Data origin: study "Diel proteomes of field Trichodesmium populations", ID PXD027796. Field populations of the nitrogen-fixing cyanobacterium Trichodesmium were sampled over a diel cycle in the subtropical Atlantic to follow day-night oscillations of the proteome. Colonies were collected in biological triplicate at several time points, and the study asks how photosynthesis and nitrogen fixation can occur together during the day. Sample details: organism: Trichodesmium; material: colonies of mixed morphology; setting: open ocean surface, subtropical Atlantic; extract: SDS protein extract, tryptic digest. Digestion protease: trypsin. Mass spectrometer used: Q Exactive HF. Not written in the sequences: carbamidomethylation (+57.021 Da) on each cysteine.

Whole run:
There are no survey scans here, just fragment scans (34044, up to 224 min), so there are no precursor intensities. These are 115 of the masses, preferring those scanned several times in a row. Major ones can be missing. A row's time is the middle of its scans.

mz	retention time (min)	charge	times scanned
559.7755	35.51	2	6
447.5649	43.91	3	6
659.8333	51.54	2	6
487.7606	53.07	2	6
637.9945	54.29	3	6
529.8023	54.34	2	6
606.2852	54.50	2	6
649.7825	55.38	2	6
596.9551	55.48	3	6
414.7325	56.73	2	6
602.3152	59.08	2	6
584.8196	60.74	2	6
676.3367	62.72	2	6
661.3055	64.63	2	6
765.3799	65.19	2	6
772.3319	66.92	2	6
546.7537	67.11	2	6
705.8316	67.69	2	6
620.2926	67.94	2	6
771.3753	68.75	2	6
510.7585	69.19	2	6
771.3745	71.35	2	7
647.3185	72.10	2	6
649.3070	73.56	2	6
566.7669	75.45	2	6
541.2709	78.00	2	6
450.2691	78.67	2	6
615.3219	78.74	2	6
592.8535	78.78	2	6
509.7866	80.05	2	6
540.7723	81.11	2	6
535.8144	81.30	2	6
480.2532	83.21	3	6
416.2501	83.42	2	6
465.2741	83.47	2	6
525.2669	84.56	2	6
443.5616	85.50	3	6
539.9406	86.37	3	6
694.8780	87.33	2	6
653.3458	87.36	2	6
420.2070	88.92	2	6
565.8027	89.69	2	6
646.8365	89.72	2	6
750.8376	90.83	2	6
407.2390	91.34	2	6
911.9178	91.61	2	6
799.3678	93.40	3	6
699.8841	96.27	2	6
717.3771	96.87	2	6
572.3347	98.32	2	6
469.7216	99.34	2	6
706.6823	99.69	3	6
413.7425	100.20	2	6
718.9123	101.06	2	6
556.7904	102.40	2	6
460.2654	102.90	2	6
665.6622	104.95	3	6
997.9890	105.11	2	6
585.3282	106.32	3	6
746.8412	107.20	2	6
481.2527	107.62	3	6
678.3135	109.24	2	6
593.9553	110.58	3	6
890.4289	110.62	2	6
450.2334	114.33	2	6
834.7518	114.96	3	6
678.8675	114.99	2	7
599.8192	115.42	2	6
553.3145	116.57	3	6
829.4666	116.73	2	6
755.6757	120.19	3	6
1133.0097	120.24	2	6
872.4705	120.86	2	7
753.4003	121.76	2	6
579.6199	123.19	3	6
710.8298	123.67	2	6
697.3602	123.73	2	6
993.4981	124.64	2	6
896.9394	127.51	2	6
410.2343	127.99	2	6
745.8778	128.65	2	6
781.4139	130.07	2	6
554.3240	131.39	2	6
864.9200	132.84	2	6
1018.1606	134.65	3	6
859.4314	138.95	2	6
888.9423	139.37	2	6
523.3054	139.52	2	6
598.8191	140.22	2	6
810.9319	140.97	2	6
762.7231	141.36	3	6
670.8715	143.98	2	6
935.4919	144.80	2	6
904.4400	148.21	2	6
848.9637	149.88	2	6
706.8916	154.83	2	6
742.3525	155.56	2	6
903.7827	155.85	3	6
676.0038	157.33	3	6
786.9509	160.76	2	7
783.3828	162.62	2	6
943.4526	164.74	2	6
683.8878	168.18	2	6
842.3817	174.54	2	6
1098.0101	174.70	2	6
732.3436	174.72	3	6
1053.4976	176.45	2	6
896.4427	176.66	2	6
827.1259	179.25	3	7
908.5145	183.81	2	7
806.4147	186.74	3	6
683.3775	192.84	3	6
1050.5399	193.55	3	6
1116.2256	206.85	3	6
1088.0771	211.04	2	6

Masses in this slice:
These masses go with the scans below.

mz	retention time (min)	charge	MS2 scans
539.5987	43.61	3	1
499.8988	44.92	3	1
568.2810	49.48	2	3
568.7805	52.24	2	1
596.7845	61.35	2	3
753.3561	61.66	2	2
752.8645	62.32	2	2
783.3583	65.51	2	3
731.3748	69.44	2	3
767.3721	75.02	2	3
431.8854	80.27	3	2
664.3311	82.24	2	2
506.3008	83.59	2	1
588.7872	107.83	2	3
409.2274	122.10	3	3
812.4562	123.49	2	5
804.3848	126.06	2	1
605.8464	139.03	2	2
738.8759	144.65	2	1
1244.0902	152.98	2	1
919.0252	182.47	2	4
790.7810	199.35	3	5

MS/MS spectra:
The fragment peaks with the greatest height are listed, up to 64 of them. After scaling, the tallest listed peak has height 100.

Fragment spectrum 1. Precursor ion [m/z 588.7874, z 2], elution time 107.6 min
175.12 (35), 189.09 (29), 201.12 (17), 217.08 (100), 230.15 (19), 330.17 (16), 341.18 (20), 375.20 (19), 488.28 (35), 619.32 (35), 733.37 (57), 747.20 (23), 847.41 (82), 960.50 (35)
Ion assignments: y1 = 175.12; a2 = 189.09; b2 = 217.08; b3 = 330.17; y3 = 375.20; y4 = 488.28; y5 = 619.32; y6 = 733.37; y7 = 847.41; y8 = 960.50
What it could be:
* SELNNMLAER [99%]

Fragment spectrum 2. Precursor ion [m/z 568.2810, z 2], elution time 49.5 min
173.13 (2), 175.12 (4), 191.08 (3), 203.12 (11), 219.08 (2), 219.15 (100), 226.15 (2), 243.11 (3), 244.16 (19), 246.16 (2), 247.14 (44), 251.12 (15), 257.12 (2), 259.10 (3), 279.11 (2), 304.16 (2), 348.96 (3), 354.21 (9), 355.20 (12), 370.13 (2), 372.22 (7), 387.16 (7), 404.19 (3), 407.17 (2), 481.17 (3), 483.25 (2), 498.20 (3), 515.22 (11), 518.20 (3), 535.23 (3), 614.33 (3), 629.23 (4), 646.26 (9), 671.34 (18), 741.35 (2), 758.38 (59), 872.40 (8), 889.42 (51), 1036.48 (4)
Ion assignments: int MS-28 = 191.08; int MS = 219.08; a2 = 219.15; y2-18 = 226.15; int NQ = 243.11; y2 = 244.16; b2 = 247.14; int FM-28 = 251.12; int QQ = 257.12; int SGN = 259.10; int FM = 279.11; y3-18 = 354.21; y3-17 = 355.20; y3 = 372.22; int SGNQ = 387.16; y4-17 = 483.25; y5 = 614.33; y6 = 671.34; y7-17 = 741.35; y7 = 758.38; y8-17 = 872.40; y8 = 889.42; y9 = 1036.48
What it could be:
* VFMSGNQQPK [99%]

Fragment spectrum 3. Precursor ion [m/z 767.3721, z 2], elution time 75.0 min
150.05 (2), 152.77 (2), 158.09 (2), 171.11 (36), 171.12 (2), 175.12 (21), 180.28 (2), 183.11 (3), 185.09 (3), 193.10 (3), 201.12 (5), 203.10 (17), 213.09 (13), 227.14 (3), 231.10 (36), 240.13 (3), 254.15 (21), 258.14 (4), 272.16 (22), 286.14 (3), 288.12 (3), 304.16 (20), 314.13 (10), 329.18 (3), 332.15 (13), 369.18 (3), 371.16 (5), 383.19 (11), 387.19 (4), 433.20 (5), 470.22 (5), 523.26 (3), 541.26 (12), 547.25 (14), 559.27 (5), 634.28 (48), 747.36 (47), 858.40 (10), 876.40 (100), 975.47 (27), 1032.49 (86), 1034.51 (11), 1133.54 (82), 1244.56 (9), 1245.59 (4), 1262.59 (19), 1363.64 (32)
Ion assignments: none
What it could be: none found

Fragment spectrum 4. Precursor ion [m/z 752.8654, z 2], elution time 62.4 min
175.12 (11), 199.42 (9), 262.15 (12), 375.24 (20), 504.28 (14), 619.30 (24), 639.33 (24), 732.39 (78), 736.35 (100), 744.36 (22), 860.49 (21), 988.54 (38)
Ion assignments: y1 = 175.12; y2 = 262.15; y3 = 375.24; y4 = 504.28; y5 = 619.30; y6 = 732.39; prec-17(2+) = 744.36; y7 = 860.49; y8 = 988.54
What it could be:
* ASDNEQKLDELSR [99%]

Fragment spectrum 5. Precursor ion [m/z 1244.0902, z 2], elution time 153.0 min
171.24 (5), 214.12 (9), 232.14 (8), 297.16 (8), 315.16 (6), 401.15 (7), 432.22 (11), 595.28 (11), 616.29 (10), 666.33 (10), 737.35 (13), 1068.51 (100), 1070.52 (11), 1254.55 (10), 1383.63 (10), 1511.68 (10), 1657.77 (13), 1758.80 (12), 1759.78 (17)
Ion assignments: b2 = 214.12; y2 = 232.14; b3-18 = 297.16; b3 = 315.16; y4 = 432.22; y5 = 595.28; b6 = 616.29; y7 = 737.35; y10 = 1068.51; y15 = 1657.77; y16 = 1758.80
What it could be:
* NVTAETLTFQQADPAYAAYAEGR [99%]

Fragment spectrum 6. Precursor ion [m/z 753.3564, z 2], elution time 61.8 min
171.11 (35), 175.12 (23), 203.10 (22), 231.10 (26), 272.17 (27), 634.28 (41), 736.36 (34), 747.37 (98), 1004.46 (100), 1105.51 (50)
Ion assignments: b2 = 171.11; y1 = 175.12; int TE-28 = 203.10; int TE = 231.10; y5 = 634.28; y6 = 747.37; y9 = 1004.46; y10 = 1105.51
What it could be:
* AVTETGAELSNEER [90%]

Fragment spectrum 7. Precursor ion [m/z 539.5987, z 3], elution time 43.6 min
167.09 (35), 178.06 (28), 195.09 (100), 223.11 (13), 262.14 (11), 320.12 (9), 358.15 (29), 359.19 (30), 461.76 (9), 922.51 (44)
Ion assignments: a2 = 167.09; b2 = 195.09; y2 = 262.14; b3 = 358.15; y3 = 359.19; y8(2+) = 461.76; y8 = 922.51
What it could be:
* GHYSSYPNRPVPDK [90%]

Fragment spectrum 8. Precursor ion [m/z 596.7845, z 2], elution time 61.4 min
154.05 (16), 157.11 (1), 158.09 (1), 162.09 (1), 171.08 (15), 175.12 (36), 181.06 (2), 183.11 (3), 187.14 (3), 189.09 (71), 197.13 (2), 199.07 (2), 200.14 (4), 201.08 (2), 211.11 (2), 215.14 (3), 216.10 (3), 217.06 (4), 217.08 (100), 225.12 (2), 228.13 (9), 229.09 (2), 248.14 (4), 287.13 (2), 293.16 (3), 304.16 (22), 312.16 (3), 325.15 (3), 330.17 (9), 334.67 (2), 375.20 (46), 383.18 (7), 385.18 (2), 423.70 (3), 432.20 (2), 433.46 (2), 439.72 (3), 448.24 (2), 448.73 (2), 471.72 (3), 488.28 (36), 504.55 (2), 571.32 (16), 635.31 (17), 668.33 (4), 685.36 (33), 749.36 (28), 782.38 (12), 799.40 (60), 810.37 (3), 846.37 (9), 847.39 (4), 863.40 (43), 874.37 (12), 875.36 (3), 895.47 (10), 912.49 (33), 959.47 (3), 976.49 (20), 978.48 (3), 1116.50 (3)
Against scan 1, the neutral mass is about 15.99 Da heavier. The peaks in common include scan 1's b2, b3, y1, y3 and y4. Shifted by that mass: that scan's y5 to 635.31, y6 to 749.36, y7 to 863.40, y8 to 976.49.
Ion assignments: y1-18 = 157.11; y1-17 = 158.09; y1 = 175.12; a2 = 189.09; b2-18 = 199.07; int LN-28 = 200.14; int AE = 201.08; b2 = 217.08; int LN = 228.13; int NN = 229.09; y2-17 = 287.13; y2 = 304.16; b3-18 = 312.16; b3 = 330.17; y3 = 375.20; y7(2+) = 432.20; y4 = 488.28; y5-64 = 571.32; y5 = 635.31; y6-64 = 685.36; y6 = 749.36; y7-64 = 799.40; y7-17 = 846.37; y7 = 863.40; y8-64 = 912.49; y8 = 976.49
What it could be:
* SELNNM[Oxidation]LAER [99%]

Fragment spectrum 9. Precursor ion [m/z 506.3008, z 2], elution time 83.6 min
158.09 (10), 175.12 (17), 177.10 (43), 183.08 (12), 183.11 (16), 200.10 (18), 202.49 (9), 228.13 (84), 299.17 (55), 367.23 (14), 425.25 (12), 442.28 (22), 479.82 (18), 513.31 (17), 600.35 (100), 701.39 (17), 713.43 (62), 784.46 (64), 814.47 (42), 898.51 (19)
Ion assignments: y1-17 = 158.09; y1 = 175.12; b2 = 228.13; b3 = 299.17; y4-17 = 425.25; y4 = 442.28; y5 = 513.31; y6 = 600.35; y7 = 713.43; y8 = 784.46; y9 = 898.51
What it could be:
* INAISAGPIR [99%]

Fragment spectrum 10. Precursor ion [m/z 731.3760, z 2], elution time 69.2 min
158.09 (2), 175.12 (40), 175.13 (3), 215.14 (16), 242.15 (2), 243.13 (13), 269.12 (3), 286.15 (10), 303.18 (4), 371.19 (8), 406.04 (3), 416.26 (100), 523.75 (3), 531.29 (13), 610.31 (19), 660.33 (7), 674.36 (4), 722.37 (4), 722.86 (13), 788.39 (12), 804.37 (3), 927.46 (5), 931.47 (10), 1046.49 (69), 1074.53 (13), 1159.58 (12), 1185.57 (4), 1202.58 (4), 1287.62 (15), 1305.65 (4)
Ion assignments: none
What it could be: no peptide assigned

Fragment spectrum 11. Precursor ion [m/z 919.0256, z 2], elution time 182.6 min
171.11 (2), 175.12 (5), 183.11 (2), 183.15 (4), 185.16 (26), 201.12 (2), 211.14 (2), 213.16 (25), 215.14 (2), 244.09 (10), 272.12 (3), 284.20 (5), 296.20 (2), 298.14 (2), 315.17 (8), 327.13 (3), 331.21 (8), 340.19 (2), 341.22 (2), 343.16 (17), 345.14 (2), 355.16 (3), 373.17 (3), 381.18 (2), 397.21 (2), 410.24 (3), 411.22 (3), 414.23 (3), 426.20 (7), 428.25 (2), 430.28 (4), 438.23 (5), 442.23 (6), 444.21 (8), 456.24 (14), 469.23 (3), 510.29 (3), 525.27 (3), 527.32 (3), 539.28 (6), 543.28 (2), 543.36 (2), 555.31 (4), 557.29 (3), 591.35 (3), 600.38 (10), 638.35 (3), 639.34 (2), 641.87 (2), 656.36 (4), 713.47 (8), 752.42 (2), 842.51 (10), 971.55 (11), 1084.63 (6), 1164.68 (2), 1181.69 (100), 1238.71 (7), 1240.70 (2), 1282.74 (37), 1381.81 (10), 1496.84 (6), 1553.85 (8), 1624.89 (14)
Ion assignments: int VA = 171.11; y1 = 175.12; int VT-18 = 183.11; int PI-28 = 183.15; a2 = 185.16; int VT = 201.12; int PI = 211.14; b2 = 213.16; int AGD = 244.09; int GDV = 272.12; b3 = 284.20; y3 = 331.21; int PIE = 340.19; b4 = 341.22; int VAGD = 343.16; int GDVT = 373.17; a5 = 428.25; y4 = 430.28; b5-18 = 438.23; b5 = 456.24; int PIEE = 469.23; a6 = 527.32; y5 = 543.36; b6 = 555.31; y11(2+) = 591.35; y6 = 600.38; b7-18 = 638.35; y12(2+) = 641.87; b7 = 656.36; y7 = 713.47; y8 = 842.51; y9 = 971.55; y10 = 1084.63; y11 = 1181.69; y12 = 1282.74; y13 = 1381.81; y14 = 1496.84; y15 = 1553.85; y16 = 1624.89
What it could be:
* IVAGDVTPIEEIGLVGVR [99%]

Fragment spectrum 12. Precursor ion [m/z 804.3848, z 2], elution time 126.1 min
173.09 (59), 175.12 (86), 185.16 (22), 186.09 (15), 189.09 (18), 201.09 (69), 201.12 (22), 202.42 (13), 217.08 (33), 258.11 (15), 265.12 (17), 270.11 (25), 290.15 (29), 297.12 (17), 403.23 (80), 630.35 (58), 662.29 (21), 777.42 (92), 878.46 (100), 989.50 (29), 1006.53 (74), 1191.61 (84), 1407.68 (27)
Ion assignments: a2 = 173.09; y1 = 175.12; int GQ = 186.09; int ES-28 = 189.09; b2 = 201.09; int ES = 217.08; b3-18 = 270.11; y2 = 290.15; y3 = 403.23; y5 = 630.35; y6 = 777.42; y7 = 878.46; y8-17 = 989.50; y8 = 1006.53; y10 = 1191.61; y12 = 1407.68
What it could be:
* AESEGQQTFNILDR [99%]

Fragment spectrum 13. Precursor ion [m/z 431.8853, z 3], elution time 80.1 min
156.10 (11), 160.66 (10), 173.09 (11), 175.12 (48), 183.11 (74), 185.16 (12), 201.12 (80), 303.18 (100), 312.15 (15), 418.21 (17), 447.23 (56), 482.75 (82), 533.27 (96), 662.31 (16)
Ion assignments: int TA = 173.09; y1 = 175.12; a2 = 201.12; y3 = 303.18; b3-18 = 312.15; y9(2+) = 447.23; y10(2+) = 482.75; y11(2+) = 533.27
What it could be:
* EVTASLVGPDAGR with a sodium ion in place of a proton (+21.982 Da) (unlocalised) [40%]
* another sequence or form [60%]

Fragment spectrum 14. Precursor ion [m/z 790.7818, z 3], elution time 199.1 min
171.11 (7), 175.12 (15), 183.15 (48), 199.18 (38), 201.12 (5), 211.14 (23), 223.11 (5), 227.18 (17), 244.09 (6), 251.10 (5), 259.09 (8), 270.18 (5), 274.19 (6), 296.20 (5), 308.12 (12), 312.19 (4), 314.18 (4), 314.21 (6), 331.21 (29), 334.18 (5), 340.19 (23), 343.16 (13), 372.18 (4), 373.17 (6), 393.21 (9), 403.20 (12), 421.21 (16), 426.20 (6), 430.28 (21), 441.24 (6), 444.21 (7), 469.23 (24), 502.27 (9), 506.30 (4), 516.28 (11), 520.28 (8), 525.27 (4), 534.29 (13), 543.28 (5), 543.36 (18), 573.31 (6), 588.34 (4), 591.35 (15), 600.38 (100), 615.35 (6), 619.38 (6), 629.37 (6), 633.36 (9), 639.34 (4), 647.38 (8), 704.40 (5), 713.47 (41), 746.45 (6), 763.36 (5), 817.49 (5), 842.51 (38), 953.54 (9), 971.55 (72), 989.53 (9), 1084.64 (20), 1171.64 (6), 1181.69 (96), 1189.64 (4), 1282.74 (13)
Relative to scan 11, the neutral mass is about 533.29 Da heavier. Shared peaks include scan 11's y6, y7, y8, y9, y10, y11, y11(2+) and y12. Moved by the same mass: scan 11's b2 to 746.45 (b7 here), b3 to 817.49 (b8 here), b5 to 989.53 (b10 here).
Ion assignments: int GI = 171.11; y1 = 175.12; int PI-28 = 183.15; int VT = 201.12; int PI = 211.14; int AGD = 244.09; int EE = 259.09; int GIV = 270.18; y2 = 274.19; b3-18 = 296.20; int TPI = 312.19; y3-17 = 314.18; y3 = 331.21; int YGI = 334.18; int PIE = 340.19; int VAGD = 343.16; int IEE = 372.18; int GDVT = 373.17; int VTYG = 421.21; y4 = 430.28; int TPIE = 441.24; int PIEE = 469.23; a5 = 506.30; b5-18 = 516.28; b5 = 534.29; y5 = 543.36; y11(2+) = 591.35; y6 = 600.38; a6 = 619.38; b6-18 = 629.37; y12-17(2+) = 633.36; int PIEEIG = 639.34; b6 = 647.38; y7 = 713.47; b7 = 746.45; b8 = 817.49; y8 = 842.51; y9-18 = 953.54; y9 = 971.55; b10 = 989.53; y10 = 1084.64; b12-18 = 1171.64; y11 = 1181.69; y12 = 1282.74
What it could be:
* LVTYGIVAGDVTPIEEIGLVGVR [85%]
* LVTYGIVAGDVTPIEEIGVIGVR [10%]
Another sequence also explains some of the peaks.

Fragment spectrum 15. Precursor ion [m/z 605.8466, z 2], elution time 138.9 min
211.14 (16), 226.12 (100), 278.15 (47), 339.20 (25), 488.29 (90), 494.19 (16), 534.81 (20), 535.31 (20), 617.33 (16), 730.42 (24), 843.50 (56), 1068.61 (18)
Ion assignments: int PI = 211.14; int PQ = 226.12; y2 = 278.15; int PQL = 339.20; y4 = 488.29; y9(2+) = 534.81; y9(2+)+i = 535.31; y5 = 617.33; y6 = 730.42; y7 = 843.50; y9 = 1068.61
What it could be:
* AAPQLLEPIMK [99%]

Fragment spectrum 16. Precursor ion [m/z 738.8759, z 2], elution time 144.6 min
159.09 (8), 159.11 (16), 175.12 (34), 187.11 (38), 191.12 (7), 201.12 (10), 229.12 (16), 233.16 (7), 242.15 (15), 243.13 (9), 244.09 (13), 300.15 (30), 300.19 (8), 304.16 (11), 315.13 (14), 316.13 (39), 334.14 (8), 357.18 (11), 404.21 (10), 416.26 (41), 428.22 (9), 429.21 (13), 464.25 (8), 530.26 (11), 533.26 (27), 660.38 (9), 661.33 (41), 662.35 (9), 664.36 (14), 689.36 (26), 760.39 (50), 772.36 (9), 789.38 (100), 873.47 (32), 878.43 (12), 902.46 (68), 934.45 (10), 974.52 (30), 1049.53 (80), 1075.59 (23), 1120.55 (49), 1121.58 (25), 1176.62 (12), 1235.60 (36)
Ion assignments: y1 = 175.12; int LD-28 = 201.12; int LD = 229.12; b3 = 242.15; int ALD = 300.15; y2 = 304.16; int DAF = 334.14; b4 = 357.18; b5 = 428.22; y4 = 533.26; y5 = 661.33; y6-17 = 772.36; y6 = 789.38; y7 = 902.46; y8 = 1049.53; y9 = 1120.55; y10 = 1235.60
What it could be:
* GALDAFIQQTQER [99%]

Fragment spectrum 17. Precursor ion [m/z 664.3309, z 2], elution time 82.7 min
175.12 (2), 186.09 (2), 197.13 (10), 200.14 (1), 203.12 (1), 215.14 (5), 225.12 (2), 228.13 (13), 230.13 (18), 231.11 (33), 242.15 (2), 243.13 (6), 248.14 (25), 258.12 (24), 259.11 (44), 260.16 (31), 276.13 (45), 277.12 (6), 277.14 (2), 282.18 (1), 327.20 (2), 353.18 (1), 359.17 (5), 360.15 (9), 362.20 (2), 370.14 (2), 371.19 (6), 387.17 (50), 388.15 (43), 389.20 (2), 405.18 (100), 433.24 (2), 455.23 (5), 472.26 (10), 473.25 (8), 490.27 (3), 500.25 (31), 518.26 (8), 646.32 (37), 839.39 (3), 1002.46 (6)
Ion assignments: none
What it could be: none found
Part of the spectrum fits: INVYYNEATGGK [z=2] - b2 = 228.13; b3 = 327.20; y4 = 362.20; b4 = 490.27; y8 = 839.39; y9 = 1002.46

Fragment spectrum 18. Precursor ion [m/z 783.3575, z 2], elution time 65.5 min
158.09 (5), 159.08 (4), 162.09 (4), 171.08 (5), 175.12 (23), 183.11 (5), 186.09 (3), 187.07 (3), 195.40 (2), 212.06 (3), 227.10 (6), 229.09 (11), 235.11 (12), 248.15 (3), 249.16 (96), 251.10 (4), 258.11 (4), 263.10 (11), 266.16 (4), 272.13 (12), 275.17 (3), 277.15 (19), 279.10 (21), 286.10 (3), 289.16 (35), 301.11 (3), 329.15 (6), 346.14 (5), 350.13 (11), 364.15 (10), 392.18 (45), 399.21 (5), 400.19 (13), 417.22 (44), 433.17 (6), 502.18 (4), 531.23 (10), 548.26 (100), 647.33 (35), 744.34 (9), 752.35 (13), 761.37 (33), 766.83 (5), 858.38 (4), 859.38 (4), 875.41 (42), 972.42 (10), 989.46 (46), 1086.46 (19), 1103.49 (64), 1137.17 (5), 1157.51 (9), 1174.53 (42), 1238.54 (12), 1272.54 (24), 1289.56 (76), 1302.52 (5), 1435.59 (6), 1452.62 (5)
Ion assignments: y1-17 = 158.09; int DA-28 = 159.08; y1 = 175.12; int AN = 186.09; int DA = 187.07; int NN = 229.09; a2 = 249.16; int YD-28 = 251.10; y2-17 = 272.13; b2 = 277.15; int YD = 279.10; y2 = 289.16; int DAN = 301.11; int YDA = 350.13; b3 = 392.18; y3-18 = 399.21; y3-17 = 400.19; y3 = 417.22; y4-17 = 531.23; y4 = 548.26; y5 = 647.33; y6-17 = 744.34; y6 = 761.37; y7-17 = 858.38; y7 = 875.41; y8-17 = 972.42; y8 = 989.46; y9-17 = 1086.46; y9 = 1103.49; y10-17 = 1157.51; y10 = 1174.53; y11-17 = 1272.54; y11 = 1289.56; y12-17 = 1435.59; y12 = 1452.62
What it could be:
* IYDANNNNVMQNR [99%]

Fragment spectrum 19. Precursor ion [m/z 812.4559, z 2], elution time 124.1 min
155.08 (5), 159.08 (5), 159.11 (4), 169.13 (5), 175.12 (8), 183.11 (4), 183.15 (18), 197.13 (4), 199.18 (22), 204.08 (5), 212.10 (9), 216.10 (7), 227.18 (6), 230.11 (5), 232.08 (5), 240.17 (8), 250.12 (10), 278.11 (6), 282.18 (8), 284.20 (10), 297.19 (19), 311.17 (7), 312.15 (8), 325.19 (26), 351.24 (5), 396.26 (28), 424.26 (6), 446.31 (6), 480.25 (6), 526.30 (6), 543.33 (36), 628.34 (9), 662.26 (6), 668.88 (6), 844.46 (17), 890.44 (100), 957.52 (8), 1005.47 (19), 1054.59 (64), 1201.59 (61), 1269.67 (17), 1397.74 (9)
Ion assignments: y1 = 175.12; a2 = 199.18; int GAT-18 = 212.10; b2 = 227.18; int GAT = 230.11; b3 = 284.20; int NPL = 325.19; y5-17 = 526.30; y5 = 543.33; y10 = 1054.59; y12 = 1269.67; y14 = 1397.74
What it could be:
* IIGATNPLTAEPGTIR [90%]

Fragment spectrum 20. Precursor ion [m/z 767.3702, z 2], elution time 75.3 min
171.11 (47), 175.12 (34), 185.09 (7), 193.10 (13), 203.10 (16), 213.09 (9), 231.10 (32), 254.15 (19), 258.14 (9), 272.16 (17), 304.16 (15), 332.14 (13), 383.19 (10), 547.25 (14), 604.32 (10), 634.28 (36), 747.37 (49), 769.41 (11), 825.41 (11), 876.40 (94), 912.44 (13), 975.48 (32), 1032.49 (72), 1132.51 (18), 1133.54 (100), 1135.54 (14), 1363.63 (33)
Ion assignments: none
What it could be: not identified

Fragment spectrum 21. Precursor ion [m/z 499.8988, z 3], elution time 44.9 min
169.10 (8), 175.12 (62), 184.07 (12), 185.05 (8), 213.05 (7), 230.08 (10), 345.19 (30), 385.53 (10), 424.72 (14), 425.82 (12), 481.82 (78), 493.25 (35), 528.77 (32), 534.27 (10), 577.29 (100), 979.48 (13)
Ion assignments: int PA = 169.10; y1 = 175.12; b2-17 = 213.05; b2 = 230.08; y7(2+) = 424.72; y8(2+) = 493.25; y9(2+) = 528.77; y4 = 534.27; y10(2+) = 577.29
What it could be:
* NDDPAHASRPFDR [99%]

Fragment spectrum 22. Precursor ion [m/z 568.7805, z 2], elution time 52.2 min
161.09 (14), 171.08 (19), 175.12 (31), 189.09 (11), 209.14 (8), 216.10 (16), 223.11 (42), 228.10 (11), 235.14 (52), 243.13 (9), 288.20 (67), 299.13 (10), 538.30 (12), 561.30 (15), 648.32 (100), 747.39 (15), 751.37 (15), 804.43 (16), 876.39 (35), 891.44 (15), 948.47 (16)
Ion assignments: a2 = 161.09; b2-18 = 171.08; y1 = 175.12; b2 = 189.09; b3-18 = 228.10; y2 = 288.20; y5 = 561.30; y6 = 648.32; y7 = 747.39; y8 = 804.43; y9 = 891.44; y10 = 948.47
What it could be:
* STGSGVSASDLR [99%]

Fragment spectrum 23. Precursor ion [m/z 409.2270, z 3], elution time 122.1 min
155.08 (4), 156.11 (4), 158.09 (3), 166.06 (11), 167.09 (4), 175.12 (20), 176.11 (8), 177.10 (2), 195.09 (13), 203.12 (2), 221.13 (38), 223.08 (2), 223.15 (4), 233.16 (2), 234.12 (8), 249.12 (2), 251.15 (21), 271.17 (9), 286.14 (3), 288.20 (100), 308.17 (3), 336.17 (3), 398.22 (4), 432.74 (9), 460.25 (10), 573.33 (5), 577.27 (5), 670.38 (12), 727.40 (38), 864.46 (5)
Ion assignments: int GP = 155.08; y1-17 = 158.09; int HG-28 = 167.09; y1 = 175.12; int HG = 195.09; a2 = 221.13; int IH-28 = 223.15; b2 = 249.12; int IH = 251.15; y2-17 = 271.17; int LGD = 286.14; y2 = 288.20; int IHG = 308.17; int FIH = 398.22; y8(2+) = 432.74; y4 = 460.25; y5 = 573.33; y6 = 670.38; y7 = 727.40; y8 = 864.46
What it could be:
* TFIHGPLGDLR [99%]

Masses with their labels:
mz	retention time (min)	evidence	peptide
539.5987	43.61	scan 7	GHYSSYPNRPVPDK
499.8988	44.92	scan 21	NDDPAHASRPFDR
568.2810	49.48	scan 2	VFMSGNQQPK
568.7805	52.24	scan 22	STGSGVSASDLR
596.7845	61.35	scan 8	SELNNM[Oxidation]LAER
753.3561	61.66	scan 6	AVTETGAELSNEER
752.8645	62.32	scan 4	ASDNEQKLDELSR
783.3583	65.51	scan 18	IYDANNNNVMQNR
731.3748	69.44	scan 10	unlabelled
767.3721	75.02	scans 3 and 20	unlabelled
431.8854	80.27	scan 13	EVTASLVGPDAGR + a sodium ion in place of a proton (+21.982 Da) (site open) (only a guess)
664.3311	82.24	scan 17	unlabelled
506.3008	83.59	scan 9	INAISAGPIR
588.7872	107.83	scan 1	SELNNMLAER
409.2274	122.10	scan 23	TFIHGPLGDLR
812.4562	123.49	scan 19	IIGATNPLTAEPGTIR
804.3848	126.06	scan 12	AESEGQQTFNILDR
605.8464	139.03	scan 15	AAPQLLEPIMK
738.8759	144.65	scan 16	GALDAFIQQTQER
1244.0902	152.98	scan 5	NVTAETLTFQQADPAYAAYAEGR
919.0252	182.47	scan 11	IVAGDVTPIEEIGLVGVR
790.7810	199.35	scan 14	LVTYGIVAGDVTPIEEIGLVGVR